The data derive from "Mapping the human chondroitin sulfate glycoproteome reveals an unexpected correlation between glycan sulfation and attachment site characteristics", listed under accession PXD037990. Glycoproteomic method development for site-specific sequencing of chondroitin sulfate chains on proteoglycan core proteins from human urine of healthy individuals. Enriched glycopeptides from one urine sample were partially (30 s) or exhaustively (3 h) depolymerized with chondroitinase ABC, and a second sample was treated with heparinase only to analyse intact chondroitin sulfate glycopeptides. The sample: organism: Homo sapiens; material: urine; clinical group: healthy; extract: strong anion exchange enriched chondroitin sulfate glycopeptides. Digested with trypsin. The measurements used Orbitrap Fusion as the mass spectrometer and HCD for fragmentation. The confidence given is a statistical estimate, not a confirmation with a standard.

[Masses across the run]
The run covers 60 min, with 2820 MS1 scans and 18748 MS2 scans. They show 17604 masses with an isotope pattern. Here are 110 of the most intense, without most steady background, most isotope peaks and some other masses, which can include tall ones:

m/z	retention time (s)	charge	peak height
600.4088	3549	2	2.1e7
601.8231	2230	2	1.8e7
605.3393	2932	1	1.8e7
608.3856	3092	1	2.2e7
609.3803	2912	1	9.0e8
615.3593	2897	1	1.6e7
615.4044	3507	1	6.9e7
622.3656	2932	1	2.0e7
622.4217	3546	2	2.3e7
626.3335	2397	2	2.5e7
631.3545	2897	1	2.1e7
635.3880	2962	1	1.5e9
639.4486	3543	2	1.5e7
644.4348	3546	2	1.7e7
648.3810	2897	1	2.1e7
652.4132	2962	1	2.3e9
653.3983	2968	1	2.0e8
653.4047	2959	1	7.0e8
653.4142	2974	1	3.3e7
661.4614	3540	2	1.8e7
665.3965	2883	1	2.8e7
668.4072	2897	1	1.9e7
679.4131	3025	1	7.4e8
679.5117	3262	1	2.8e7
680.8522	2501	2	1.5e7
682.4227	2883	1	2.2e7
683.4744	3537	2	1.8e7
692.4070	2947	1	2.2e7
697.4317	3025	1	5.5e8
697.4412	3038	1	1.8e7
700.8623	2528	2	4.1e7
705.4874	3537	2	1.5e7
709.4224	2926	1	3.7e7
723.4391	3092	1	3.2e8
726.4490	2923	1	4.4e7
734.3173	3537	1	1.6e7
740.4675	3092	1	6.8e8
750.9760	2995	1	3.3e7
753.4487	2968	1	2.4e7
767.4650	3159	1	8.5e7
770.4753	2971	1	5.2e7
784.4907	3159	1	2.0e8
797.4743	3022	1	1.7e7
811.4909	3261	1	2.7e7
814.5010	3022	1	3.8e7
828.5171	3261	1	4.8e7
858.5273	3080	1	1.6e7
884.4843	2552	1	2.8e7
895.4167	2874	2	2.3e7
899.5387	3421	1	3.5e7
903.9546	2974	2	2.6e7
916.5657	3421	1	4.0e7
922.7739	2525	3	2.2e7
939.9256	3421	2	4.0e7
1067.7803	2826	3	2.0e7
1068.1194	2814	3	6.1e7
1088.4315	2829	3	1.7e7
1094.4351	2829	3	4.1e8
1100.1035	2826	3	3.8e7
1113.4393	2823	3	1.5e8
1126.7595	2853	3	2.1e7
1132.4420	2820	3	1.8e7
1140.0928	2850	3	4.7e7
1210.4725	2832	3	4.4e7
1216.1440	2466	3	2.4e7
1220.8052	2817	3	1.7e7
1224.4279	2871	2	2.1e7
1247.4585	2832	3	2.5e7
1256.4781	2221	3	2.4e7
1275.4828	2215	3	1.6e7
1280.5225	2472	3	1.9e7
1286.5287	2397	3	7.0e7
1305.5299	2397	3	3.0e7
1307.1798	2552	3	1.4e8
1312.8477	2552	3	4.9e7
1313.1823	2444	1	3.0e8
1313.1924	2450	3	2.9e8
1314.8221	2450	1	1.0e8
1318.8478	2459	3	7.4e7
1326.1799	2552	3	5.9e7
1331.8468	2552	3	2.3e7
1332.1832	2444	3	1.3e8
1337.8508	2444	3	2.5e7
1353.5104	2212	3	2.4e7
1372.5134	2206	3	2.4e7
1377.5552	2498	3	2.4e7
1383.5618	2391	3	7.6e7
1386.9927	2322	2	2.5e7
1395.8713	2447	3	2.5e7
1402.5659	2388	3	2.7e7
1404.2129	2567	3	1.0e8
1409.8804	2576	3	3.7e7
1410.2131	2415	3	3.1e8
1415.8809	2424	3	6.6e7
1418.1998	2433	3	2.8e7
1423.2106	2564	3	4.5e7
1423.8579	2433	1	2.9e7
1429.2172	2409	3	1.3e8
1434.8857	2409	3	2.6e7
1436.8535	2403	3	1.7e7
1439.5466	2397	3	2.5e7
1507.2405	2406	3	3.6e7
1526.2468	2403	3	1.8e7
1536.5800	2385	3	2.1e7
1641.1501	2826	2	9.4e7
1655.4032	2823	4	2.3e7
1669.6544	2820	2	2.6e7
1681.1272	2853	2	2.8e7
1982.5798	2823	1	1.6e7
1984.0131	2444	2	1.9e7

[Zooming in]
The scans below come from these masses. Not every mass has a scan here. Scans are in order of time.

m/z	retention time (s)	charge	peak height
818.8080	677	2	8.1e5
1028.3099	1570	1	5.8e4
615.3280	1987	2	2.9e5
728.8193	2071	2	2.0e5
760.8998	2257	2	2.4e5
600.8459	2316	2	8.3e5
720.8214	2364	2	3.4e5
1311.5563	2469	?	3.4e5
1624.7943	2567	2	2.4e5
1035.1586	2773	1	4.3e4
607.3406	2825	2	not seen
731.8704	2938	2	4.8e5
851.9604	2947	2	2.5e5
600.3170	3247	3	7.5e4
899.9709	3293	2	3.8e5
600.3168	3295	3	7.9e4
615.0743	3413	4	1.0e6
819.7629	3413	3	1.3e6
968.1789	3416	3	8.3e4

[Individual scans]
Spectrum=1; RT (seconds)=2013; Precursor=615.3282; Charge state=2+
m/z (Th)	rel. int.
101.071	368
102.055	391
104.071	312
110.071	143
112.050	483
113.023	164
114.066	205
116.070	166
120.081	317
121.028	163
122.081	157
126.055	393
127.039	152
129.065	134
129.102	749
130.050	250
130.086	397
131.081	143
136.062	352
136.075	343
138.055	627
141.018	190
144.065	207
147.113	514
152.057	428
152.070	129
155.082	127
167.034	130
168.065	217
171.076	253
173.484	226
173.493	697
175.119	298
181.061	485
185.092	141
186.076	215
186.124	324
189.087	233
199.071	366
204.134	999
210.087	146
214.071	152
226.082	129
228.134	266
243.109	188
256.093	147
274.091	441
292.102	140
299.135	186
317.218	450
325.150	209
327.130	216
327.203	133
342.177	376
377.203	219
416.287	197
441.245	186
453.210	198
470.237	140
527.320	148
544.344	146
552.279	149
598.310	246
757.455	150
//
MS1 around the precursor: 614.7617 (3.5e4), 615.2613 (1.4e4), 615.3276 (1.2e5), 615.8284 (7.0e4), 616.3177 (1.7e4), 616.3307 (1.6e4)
Ranked matches:
#1 ESGAQNVQVIGK - near certain, 99%
Matched peaks: immonium Q at 101.071, a1 at 102.055, y1-H2O at 129.102, y1-NH3 at 130.086, y1 at 147.113, y2-H2O at 186.124, a2 at 189.087, b2-H2O at 199.071, y2 at 204.134, b3-H2O at 256.093, y3 at 317.218, b4-H2O at 327.130, int(VQV) at 327.203, int(QNV) at 342.177, y4 at 416.287, int(NVQV) at 441.245, int(QNVQ) at 470.237, y5-NH3 at 527.320, y5 at 544.344, y7 at 757.455

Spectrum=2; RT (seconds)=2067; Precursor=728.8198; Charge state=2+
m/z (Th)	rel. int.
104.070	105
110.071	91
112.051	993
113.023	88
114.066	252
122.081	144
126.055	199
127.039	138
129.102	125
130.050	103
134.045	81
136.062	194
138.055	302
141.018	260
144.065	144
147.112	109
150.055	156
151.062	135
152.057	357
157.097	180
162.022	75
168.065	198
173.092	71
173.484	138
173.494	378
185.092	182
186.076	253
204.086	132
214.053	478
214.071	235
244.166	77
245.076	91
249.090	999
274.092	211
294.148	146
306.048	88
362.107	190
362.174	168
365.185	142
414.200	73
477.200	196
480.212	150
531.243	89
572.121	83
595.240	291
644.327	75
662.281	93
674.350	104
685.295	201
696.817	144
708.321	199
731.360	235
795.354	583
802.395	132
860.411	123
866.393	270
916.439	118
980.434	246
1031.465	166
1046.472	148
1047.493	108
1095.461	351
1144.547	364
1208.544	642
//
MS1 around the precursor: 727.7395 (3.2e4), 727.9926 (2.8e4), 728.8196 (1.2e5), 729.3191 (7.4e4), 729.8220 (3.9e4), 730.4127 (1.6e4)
Ranked matches:
#1 TM(ox)LDNASIDDAM(ox)K - near certain, 99%
Matched peaks: y1-H2O at 129.102, y1 at 147.112, b2-CH4SO at 185.092, b2 at 249.090, y2 at 294.148, b3 at 362.174, y3 at 365.185, int(LDNA) at 414.200, b4 at 477.200, y4 at 480.212, y5-CH4SO at 531.243, y5 at 595.240, y6-CH4SO at 644.327, b6 at 662.281, parent-CH4SO(2+) at 696.817, y6 at 708.321, y7-CH4SO at 731.360, y7 at 795.354, y8-CH4SO at 802.395, y8 at 866.393, y9-CH4SO at 916.439, y9 at 980.434, y10-CH4SO at 1031.465, y10 at 1095.461, y11-CH4SO at 1144.547, y11 at 1208.544

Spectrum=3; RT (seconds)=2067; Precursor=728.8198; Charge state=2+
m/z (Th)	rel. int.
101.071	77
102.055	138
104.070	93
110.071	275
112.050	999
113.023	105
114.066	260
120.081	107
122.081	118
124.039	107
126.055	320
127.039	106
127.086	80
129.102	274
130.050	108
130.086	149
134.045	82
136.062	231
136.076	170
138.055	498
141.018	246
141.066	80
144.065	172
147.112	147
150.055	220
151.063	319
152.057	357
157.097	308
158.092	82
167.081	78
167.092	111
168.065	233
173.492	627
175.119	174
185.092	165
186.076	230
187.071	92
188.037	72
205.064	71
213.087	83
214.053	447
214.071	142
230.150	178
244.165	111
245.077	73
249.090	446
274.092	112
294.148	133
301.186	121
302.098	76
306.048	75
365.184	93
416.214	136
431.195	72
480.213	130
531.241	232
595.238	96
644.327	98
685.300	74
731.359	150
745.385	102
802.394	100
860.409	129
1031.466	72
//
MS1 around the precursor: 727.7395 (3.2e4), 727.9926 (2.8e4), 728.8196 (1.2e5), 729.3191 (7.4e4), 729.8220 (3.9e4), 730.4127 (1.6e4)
Same precursor as scan 2 and at about the same time. Recurring here: scan 2's b2, y1, y2, y3, y4 and y5.
Ranked matches:
#1 TM(ox)LDNASIDDAM(ox)K - very likely, 90%
Matched peaks: y1-H2O at 129.102, y1-NH3 at 130.086, y1 at 147.112, b2-CH4SO at 185.092, y2-CH4SO at 230.150, b2 at 249.090, y2 at 294.148, y3-CH4SO at 301.186, y3 at 365.184, y4-CH4SO at 416.214, y4 at 480.213, y5-CH4SO at 531.241, y5 at 595.238, y6-CH4SO at 644.327, y7-CH4SO at 731.359, y8-CH4SO at 802.394, y10-CH4SO at 1031.466

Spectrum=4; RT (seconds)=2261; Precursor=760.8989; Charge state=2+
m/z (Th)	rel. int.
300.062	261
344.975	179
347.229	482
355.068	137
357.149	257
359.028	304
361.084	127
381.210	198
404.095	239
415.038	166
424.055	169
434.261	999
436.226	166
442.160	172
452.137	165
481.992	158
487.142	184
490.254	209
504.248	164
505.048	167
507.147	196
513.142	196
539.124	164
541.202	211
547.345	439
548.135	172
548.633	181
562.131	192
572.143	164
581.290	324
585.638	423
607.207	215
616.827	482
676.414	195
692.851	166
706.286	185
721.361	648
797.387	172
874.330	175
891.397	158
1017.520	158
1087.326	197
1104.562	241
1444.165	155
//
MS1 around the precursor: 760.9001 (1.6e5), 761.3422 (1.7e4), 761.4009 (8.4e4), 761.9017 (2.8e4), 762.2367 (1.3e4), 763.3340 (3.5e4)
Ranked matches:
#1 TLTTSNNNQLSLSK - very likely, 85%
#2 something else - long shot, 15%
Matched peaks: y3 at 347.229, int(NNQ) at 357.149, y4 at 434.261, y5 at 547.345, y10 at 1104.562

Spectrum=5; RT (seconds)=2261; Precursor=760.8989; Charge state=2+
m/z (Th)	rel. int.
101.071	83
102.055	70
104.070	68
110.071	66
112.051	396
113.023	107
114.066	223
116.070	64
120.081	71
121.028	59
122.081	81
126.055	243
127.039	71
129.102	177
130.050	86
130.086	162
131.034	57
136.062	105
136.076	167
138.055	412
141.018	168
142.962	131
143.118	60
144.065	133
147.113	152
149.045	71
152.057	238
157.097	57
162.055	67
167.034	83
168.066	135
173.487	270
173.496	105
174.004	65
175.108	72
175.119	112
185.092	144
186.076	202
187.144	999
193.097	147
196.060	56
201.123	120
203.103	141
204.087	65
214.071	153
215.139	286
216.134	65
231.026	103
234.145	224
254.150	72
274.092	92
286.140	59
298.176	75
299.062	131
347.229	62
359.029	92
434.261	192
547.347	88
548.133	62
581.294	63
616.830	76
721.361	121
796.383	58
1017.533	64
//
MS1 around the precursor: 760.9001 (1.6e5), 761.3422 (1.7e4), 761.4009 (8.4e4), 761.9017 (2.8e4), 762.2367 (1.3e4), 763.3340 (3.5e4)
Same precursor as scan 4 and at about the same time. Recurring here: that scan's y3, y4 and y5.
Ranked matches:
#1 TLTTSNNNQLSLSK - near certain, 99%
Matched peaks: immonium Q at 101.071, y1-H2O at 129.102, y1-NH3 at 130.086, y1 at 147.113, a2 at 187.144, b2 at 215.139, y2-H2O at 216.134, y2 at 234.145, b3-H2O at 298.176, y3 at 347.229, y4 at 434.261, y5 at 547.347, y9 at 1017.533

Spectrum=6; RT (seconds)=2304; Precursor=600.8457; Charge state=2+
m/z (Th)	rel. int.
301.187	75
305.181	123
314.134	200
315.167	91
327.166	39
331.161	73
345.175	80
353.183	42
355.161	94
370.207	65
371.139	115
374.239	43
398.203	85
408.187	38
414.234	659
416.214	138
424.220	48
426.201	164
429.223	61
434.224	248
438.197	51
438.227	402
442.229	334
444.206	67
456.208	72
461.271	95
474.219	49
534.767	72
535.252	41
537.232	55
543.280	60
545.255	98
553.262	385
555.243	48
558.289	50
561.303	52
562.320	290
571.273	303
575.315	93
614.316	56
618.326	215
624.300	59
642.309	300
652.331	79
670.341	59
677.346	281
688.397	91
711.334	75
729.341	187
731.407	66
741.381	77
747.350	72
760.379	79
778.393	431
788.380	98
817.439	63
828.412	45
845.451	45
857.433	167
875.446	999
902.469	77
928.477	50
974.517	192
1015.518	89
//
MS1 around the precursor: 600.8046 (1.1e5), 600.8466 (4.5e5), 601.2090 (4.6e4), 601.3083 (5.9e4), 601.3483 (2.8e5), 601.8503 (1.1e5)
Ranked matches:
#1 LIVPTDKEASK - near certain, 99%
Matched peaks: y3 at 305.181, int(PTD) at 314.134, int(TDK-H2O) at 327.166, int(TDK) at 345.175, y4-H2O at 416.214, y8-H2O(2+) at 429.223, y4 at 434.224, y8(2+) at 438.227, int(PTDK) at 442.229, int(DKEA) at 444.206, int(TDKE) at 474.219, y5 at 562.320, int(PTDKE) at 571.273, int(PTDKEA) at 642.309, y6 at 677.346, y7-H2O at 760.379, y7 at 778.393, y8-H2O at 857.433, y8 at 875.446, y9 at 974.517

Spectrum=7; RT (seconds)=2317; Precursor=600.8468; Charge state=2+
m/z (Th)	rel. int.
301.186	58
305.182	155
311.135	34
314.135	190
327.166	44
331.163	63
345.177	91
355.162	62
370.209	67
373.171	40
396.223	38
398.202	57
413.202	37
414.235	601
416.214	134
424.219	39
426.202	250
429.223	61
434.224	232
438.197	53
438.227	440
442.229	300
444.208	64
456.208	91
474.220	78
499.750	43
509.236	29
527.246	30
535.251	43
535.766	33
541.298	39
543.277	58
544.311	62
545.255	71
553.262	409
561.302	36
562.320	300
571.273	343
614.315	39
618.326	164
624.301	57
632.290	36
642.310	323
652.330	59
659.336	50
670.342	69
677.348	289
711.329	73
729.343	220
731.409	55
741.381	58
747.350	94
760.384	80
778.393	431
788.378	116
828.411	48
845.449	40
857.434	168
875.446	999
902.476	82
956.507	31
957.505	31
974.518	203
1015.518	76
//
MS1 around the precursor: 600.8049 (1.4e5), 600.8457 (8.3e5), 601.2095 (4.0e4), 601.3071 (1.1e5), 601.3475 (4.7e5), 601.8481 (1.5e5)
Same precursor as scan 6 and at about the same time. The peaks in common include scan 6's y3, y4, y5, y6, y7, y8, y8(2+) and y9.
Ranked matches:
#1 LIVPTDKEASK - near certain, 99%
Matched peaks: y3 at 305.182, int(PTD) at 314.135, int(TDK-H2O) at 327.166, int(TDK) at 345.177, int(DKE-H2O) at 355.162, int(DKE) at 373.171, int(VPTD) at 413.202, y4-H2O at 416.214, y8-H2O(2+) at 429.223, y4 at 434.224, y8(2+) at 438.227, int(PTDK) at 442.229, int(DKEA) at 444.208, int(TDKE) at 474.220, y5 at 562.320, int(PTDKE) at 571.273, int(PTDKEA) at 642.310, y6-H2O at 659.336, y6 at 677.348, y7-H2O at 760.384, y7 at 778.393, y8-H2O at 857.434, y8 at 875.446, y9-H2O at 956.507, y9-H2O M+1 at 957.505, y9 at 974.518

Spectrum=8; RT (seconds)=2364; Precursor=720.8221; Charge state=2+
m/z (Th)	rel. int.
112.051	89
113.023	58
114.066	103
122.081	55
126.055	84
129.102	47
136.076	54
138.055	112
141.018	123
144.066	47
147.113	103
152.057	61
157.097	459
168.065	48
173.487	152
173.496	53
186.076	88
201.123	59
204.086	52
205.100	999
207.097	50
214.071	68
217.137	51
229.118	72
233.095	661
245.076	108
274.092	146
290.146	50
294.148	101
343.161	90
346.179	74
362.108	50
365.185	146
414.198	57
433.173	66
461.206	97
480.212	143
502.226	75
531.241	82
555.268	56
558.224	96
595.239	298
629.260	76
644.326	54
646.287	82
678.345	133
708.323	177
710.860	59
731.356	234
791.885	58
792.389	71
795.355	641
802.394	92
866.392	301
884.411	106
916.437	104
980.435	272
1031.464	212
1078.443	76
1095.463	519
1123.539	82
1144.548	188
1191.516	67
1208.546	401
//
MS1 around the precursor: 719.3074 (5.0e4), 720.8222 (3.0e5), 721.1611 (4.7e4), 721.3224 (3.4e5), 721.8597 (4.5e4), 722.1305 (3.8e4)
Compared with scan 2, this peptide measures about 16.00 Da lighter. The peaks in common include that scan's y4, y5, y6, y7, y8, y9, y10 and y11. Shifted by that mass: that scan's b2 to 233.095, b3 to 346.179, b4 to 461.206, b6 to 646.287.
Ranked matches:
#1 TMLDNASIDDAM(ox)K - near certain, 99%
Matched peaks: y1-H2O at 129.102, y1 at 147.113, int(SI) at 201.123, a2 at 205.100, int(LD) at 229.118, b2 at 233.095, y2 at 294.148, int(LDN) at 343.161, b3 at 346.179, y3 at 365.185, int(LDNA) at 414.198, b4 at 461.206, y4 at 480.212, y5-CH4SO at 531.241, b5-NH3 at 558.224, y5 at 595.239, b6-NH3 at 629.260, y6-CH4SO at 644.326, b6 at 646.287, y6 at 708.323, y7-CH4SO at 731.356, y7 at 795.355, y8-CH4SO at 802.394, y8 at 866.392, y9-CH4SO at 916.437, y9 at 980.435, y10-CH4SO at 1031.464, y10-NH3 at 1078.443, y10 at 1095.463, y11-CH4SO at 1144.548, y11-NH3 at 1191.516, y11 at 1208.546

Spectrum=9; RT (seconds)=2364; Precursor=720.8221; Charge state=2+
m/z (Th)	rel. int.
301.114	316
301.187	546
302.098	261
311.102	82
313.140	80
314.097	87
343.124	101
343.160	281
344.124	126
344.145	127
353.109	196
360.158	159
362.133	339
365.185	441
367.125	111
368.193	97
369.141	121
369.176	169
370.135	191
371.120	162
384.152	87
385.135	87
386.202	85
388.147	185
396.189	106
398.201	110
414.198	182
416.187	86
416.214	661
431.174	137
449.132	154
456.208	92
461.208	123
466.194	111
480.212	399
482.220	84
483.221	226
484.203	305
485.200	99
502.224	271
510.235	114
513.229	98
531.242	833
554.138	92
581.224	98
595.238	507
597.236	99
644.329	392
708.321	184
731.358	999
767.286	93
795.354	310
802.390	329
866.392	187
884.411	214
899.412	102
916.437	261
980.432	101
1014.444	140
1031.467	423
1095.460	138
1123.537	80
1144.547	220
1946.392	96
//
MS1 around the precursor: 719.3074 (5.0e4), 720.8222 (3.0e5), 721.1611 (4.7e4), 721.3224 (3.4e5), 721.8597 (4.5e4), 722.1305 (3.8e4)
The same precursor as scan 8 and at about the same time. Shared peaks include that scan's y3, y4, y5, y6, y7, y8, y9 and y10.
Ranked matches:
#1 TMLDNASIDDAM(ox)K - near certain, 99%
Matched peaks: y3-CH4SO at 301.187, y3 at 365.185, y4-CH4SO at 416.214, b4 at 461.208, y4 at 480.212, y5-CH4SO at 531.242, y5 at 595.238, y6-CH4SO at 644.329, y6 at 708.321, y7-CH4SO at 731.358, y7 at 795.354, y8-CH4SO at 802.390, y8 at 866.392, y9-CH4SO at 916.437, y9 at 980.432, y10-CH4SO at 1031.467, y10 at 1095.460, y11-CH4SO at 1144.547

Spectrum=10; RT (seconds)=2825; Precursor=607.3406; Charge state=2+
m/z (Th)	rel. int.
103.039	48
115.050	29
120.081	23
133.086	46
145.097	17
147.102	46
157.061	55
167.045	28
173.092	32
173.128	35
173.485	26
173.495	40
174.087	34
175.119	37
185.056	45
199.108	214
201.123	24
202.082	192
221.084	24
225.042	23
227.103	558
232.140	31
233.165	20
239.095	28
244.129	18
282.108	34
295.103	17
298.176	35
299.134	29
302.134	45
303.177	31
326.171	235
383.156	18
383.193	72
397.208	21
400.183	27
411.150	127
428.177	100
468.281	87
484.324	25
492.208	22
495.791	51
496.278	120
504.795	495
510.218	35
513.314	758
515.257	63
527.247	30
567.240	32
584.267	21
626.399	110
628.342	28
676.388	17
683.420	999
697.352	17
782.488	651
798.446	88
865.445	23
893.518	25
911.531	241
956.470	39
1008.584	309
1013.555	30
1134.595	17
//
Ranked matches: unknown

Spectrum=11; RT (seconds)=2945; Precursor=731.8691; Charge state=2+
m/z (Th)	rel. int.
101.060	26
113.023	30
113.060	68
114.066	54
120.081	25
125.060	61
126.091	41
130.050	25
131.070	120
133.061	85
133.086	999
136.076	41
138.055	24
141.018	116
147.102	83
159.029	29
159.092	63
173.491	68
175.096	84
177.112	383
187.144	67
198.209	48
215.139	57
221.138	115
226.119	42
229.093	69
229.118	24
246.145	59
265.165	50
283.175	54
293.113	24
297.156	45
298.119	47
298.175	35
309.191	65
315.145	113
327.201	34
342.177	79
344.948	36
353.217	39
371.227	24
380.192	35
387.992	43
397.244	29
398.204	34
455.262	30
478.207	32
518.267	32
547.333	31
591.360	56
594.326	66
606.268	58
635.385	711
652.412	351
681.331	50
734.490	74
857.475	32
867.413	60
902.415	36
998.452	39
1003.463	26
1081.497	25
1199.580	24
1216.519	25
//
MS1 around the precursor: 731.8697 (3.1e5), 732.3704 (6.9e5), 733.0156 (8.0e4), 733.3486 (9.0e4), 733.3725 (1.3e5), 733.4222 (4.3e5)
Ranked matches:
#1 WQYQPQATLTLN - very likely, 85%
#2 something else - long shot, 15%
Matched peaks: y1 at 133.061, immonium Y at 136.076, immonium W at 159.092, y2-NH3 at 229.118, y2 at 246.145, b2-NH3 at 298.119, b2 at 315.145, b3 at 478.207, b4 at 606.268, y8 at 857.475, b7 at 902.415, b8 at 1003.463, b10-H2O at 1199.580

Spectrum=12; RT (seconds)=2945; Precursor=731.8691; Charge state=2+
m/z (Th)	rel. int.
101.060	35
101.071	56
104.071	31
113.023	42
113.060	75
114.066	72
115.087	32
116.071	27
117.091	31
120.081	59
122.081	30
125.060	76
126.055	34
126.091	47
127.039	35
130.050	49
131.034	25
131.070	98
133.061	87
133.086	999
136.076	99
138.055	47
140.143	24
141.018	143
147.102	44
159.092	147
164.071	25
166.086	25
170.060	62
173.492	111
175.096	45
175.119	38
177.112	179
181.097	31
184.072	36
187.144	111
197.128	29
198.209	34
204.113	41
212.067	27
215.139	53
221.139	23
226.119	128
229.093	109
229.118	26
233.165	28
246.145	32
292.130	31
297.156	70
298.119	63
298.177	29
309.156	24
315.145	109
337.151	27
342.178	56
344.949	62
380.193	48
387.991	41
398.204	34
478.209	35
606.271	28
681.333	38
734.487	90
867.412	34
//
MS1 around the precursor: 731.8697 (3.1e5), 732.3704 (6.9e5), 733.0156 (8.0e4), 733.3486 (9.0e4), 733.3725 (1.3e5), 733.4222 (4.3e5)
Same precursor as scan 11 and at about the same time. Shared peaks include that scan's b2, b3, b4, y1 and y2.
Ranked matches:
#1 WQYQPQATLTLN - toss-up, 55%
#2 something else - toss-up, 45%
Matched peaks: immonium Q at 101.071, y1 at 133.061, immonium Y at 136.076, immonium W at 159.092, y2-NH3 at 229.118, y2 at 246.145, b2-NH3 at 298.119, b2 at 315.145, b3 at 478.209, b4 at 606.271

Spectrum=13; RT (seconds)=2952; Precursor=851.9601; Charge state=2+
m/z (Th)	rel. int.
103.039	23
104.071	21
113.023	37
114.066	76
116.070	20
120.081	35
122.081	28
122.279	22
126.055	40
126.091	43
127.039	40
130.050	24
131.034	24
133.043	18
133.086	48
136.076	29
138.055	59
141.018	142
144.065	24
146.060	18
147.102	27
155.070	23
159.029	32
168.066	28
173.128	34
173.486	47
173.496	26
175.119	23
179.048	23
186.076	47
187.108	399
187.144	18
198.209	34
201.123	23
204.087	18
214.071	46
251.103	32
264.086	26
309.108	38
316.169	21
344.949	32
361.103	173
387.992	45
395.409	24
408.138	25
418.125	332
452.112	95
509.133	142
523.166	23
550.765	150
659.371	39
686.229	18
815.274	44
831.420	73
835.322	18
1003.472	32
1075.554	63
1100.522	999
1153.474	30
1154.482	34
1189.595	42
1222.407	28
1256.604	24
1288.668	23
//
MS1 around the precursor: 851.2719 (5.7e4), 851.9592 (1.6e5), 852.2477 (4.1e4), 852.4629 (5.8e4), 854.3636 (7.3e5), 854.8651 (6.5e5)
Ranked matches:
#1 TLSIVNPDLNLYQGR - toss-up, 50%
#2 something else - toss-up, 50%
Matched peaks: immonium Y at 136.076, y1 at 175.119, a2 at 187.144, y9 at 1075.554, y10 at 1189.595, y11 at 1288.668

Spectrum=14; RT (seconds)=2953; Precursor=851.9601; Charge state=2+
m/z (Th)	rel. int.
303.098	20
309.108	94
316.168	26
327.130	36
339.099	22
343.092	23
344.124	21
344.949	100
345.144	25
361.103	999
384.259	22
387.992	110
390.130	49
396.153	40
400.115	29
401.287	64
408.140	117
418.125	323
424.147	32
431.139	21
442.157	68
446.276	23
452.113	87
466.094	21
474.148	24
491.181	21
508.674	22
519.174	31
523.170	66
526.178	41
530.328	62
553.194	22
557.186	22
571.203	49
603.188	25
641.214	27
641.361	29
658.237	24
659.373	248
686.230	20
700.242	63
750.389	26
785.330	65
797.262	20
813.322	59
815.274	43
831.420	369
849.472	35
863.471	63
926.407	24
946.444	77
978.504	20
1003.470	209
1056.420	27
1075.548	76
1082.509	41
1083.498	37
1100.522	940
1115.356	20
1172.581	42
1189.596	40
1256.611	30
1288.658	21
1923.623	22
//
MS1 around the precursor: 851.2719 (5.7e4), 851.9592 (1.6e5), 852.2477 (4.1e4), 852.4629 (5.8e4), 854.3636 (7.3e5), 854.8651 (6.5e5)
Ranked matches:
#1 TLSIVNPDLNLYQGR - very likely, 85%
#2 something else - long shot, 15%
Matched peaks: y6 at 750.389, y7 at 863.471, y8 at 978.504, y9 at 1075.548, y10-NH3 at 1172.581, y10 at 1189.596, y11 at 1288.658

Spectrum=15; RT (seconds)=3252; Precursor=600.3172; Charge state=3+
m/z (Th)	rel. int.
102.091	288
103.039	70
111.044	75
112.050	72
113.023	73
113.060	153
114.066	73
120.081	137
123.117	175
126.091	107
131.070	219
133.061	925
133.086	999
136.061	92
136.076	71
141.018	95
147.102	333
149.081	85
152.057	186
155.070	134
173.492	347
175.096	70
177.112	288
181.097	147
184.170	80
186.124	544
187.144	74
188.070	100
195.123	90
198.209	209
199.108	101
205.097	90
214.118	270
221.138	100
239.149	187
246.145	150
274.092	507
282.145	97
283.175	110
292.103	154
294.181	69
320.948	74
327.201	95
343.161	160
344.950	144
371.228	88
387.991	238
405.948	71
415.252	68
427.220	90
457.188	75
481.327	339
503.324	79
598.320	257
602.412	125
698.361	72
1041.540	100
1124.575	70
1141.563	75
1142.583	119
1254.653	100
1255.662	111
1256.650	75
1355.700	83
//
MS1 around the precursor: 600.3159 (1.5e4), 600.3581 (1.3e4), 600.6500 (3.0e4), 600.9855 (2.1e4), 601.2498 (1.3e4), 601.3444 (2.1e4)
Ranked matches:
#1 NVETTLFQHAITPTLN - very likely, 90%
Matched peaks: immonium F at 120.081, y1 at 133.061, a2 at 186.124, b2 at 214.118, y2 at 246.145, b3 at 343.161, y4-NH3 at 427.220, y10-NH3 at 1124.575, b10 at 1141.563, b11 at 1254.653, b11 M+1 at 1255.662, b12 at 1355.700

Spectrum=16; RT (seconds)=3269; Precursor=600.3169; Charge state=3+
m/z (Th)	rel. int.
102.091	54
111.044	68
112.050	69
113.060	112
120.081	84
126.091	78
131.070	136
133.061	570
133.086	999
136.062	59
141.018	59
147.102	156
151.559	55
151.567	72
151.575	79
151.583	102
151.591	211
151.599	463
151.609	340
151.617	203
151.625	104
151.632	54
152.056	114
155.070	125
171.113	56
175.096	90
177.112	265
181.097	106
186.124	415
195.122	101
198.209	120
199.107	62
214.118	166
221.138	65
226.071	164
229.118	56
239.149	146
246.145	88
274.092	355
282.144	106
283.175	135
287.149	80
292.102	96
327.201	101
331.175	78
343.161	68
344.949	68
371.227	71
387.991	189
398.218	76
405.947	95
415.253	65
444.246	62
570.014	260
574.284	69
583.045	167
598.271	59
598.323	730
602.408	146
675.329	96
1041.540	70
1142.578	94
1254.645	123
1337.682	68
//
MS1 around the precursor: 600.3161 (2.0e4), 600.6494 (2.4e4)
Same precursor as scan 15 and at about the same time. Recurring here: scan 15's b2, b3, b11, y1 and y2.
Ranked matches:
#1 NVETTLFQHAITPTLN - very likely, 85%
#2 something else - long shot, 15%
Matched peaks: immonium F at 120.081, y1 at 133.061, a2 at 186.124, b2 at 214.118, y2-NH3 at 229.118, y2 at 246.145, b3 at 343.161, y4 at 444.246, b11 at 1254.645, b12-H2O at 1337.682

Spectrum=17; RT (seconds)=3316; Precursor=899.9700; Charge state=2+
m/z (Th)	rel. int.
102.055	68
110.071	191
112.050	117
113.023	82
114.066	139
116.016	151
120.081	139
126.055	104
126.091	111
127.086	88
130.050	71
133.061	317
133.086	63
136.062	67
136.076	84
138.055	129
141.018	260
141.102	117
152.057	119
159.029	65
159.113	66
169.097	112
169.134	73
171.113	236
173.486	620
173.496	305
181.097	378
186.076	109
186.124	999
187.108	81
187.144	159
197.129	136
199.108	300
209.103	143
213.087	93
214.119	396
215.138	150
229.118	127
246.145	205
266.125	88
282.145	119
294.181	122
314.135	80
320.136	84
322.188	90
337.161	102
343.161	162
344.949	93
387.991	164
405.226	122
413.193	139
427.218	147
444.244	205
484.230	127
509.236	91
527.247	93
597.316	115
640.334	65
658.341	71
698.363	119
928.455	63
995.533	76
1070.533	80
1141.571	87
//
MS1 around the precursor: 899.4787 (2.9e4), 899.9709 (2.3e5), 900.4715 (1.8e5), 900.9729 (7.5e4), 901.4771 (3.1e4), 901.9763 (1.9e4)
Same neutral mass as scan 16, at another charge. The peaks in common include that scan's b2, b3, y1, y2 and y4.
Ranked matches:
#1 NVETTLFQHAITPTLN - near certain, 99%
Matched peaks: immonium E at 102.055, immonium H at 110.071, immonium F at 120.081, y1 at 133.061, a2 at 186.124, b2 at 214.119, y2-NH3 at 229.118, y2 at 246.145, int(HAI) at 322.188, int(QHA) at 337.161, b3 at 343.161, int(FQH) at 413.193, y4-NH3 at 427.218, y4 at 444.244, int(FQHA) at 484.230, b5-H2O at 527.247, b6-H2O at 640.334, b6 at 658.341, b9 at 1070.533, b10 at 1141.571

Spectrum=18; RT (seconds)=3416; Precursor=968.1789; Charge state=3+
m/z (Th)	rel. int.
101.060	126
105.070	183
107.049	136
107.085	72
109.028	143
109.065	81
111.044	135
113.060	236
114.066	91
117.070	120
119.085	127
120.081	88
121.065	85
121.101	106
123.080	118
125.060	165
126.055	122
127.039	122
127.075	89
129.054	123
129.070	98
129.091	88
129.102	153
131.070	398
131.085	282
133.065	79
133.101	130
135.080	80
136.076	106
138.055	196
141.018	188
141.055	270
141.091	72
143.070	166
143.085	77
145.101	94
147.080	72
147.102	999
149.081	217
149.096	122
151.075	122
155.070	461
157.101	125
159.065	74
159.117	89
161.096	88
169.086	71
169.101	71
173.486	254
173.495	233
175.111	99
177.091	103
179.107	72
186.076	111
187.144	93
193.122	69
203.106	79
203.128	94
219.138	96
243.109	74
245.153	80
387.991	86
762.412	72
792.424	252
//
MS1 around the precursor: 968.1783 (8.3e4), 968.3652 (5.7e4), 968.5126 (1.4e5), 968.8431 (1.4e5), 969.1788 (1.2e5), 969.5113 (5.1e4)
Ranked matches:
#1 KVNQLDTQLTLNNADTLIDPTGNLYK - toss-up, 60%
#2 something else - toss-up, 40%
Matched peaks: y1-H2O at 129.102, immonium Y at 136.076, y2-NH3(2+) at 147.080, y7 at 792.424

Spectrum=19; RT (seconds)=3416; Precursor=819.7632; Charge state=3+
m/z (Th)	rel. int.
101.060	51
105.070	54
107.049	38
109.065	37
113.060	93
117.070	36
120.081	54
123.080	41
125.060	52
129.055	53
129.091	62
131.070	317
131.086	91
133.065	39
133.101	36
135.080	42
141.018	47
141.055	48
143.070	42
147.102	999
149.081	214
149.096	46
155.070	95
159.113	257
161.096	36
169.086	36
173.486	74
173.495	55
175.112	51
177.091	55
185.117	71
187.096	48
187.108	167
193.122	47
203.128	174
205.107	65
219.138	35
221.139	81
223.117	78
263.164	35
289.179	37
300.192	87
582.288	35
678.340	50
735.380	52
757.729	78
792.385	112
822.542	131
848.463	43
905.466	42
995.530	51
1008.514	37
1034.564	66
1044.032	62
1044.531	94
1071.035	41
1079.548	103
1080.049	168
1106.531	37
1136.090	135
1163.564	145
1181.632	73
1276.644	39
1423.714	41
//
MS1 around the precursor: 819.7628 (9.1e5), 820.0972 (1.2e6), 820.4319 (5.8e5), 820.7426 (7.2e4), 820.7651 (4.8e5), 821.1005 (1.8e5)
Ranked matches:
#1 SVLAADNHLIFIGSNINSSDKNK - near certain, 99%
Matched peaks: immonium F at 120.081, a2 at 159.113, b2 at 187.108, b3 at 300.192, y11(2+) at 582.288, y6 at 678.340, y21(3+) at 757.729, y7 at 792.385, y8 at 905.466, y18(2+) at 1008.514, b10 at 1034.564, y19(2+) at 1044.032, y19(2+) M+1 at 1044.531, y20-NH3(2+) at 1071.035, y20(2+) at 1079.548, y20(2+) M+1 at 1080.049, y10 at 1106.531, y21(2+) at 1136.090, y11 at 1163.564, b11 at 1181.632, y12 at 1276.644, y13 at 1423.714

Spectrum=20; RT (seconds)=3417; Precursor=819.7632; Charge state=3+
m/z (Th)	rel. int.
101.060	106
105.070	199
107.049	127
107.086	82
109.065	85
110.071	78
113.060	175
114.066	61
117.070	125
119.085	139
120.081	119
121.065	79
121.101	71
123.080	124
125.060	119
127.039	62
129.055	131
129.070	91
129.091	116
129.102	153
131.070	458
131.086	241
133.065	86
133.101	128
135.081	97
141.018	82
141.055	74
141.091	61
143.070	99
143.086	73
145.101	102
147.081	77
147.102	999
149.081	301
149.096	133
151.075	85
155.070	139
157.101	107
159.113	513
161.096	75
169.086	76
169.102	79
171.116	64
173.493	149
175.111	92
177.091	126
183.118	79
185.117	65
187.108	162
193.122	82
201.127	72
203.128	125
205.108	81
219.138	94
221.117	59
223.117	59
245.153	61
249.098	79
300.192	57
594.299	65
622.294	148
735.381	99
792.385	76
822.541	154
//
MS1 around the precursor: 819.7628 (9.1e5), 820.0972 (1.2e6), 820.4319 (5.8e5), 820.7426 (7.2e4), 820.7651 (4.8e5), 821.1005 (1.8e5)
The same precursor as scan 19 and at about the same time. Recurring here: scan 19's b2, b3 and y7.
Ranked matches:
#1 SVLAADNHLIFIGSNINSSDKNK - toss-up, 60%
#2 something else - toss-up, 40%
Matched peaks: immonium H at 110.071, immonium F at 120.081, y1-H2O at 129.102, a2 at 159.113, b2 at 187.108, b3 at 300.192, y7 at 792.385

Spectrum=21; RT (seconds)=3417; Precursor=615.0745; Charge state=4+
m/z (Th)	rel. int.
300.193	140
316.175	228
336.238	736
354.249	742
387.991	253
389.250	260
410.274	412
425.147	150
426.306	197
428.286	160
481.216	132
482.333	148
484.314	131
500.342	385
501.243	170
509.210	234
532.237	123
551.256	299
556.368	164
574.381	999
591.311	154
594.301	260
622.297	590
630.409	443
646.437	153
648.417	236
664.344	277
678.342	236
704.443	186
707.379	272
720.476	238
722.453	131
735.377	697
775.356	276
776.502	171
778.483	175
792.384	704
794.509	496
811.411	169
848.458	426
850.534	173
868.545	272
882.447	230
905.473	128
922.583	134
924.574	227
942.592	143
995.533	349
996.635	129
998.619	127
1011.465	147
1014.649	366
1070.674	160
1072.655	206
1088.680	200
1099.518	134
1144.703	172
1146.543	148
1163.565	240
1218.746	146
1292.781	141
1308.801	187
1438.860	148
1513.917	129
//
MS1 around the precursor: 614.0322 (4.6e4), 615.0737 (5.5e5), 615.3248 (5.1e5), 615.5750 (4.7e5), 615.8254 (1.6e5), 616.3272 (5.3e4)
The same neutral mass as scan 19, in a different charge state and at about the same time. Recurring here: that scan's b3, y6, y7, y8 and y11.
Ranked matches:
#1 SVLAADNHLIFIGSNINSSDKNK - very likely, 90%
Matched peaks: b3 at 300.193, y3 at 389.250, y5 at 591.311, y6 at 678.342, y7-NH3 at 775.356, y7 at 792.384, y8 at 905.473, y11-NH3 at 1146.543, y11 at 1163.565

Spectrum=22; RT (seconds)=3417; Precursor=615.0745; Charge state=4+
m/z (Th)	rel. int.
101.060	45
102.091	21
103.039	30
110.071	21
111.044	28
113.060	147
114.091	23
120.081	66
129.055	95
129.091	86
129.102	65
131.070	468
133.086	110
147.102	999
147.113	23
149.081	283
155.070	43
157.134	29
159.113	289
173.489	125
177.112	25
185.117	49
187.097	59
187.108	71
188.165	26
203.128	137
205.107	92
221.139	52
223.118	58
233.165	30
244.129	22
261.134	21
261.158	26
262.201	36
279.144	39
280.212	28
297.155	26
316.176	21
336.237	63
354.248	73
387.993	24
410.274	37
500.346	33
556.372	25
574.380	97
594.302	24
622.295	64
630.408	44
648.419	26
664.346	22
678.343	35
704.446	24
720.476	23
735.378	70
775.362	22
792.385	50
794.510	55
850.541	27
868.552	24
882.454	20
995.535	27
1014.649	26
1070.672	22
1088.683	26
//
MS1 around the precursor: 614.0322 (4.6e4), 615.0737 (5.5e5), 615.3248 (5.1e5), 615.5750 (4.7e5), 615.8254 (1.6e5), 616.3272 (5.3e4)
Same neutral mass as scan 19, in a different charge state and at about the same time. Shared peaks include that scan's b2, y6 and y7.
Ranked matches:
#1 SVLAADNHLIFIGSNINSSDKNK - toss-up, 60%
#2 something else - toss-up, 40%
Matched peaks: immonium H at 110.071, immonium F at 120.081, y1-H2O at 129.102, y1 at 147.113, a2 at 159.113, b2 at 187.108, y2-NH3 at 244.129, y2 at 261.158, y6 at 678.343, y7-NH3 at 775.362, y7 at 792.385

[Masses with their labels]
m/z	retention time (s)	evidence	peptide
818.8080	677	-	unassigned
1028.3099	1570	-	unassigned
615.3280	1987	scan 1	ESGAQNVQVIGK
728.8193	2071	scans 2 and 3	TM(ox)LDNASIDDAM(ox)K
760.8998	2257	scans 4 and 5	TLTTSNNNQLSLSK
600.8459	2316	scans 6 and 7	LIVPTDKEASK
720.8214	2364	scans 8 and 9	TMLDNASIDDAM(ox)K
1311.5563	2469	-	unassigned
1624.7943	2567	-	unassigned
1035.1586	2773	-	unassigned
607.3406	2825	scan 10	unassigned
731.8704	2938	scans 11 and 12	WQYQPQATLTLN
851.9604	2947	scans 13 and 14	TLSIVNPDLNLYQGR
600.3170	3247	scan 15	NVETTLFQHAITPTLN
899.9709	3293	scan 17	NVETTLFQHAITPTLN
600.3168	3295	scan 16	NVETTLFQHAITPTLN
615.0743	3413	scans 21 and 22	SVLAADNHLIFIGSNINSSDKNK
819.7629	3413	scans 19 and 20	SVLAADNHLIFIGSNINSSDKNK
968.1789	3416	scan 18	KVNQLDTQLTLNNADTLIDPTGNLYK (uncertain)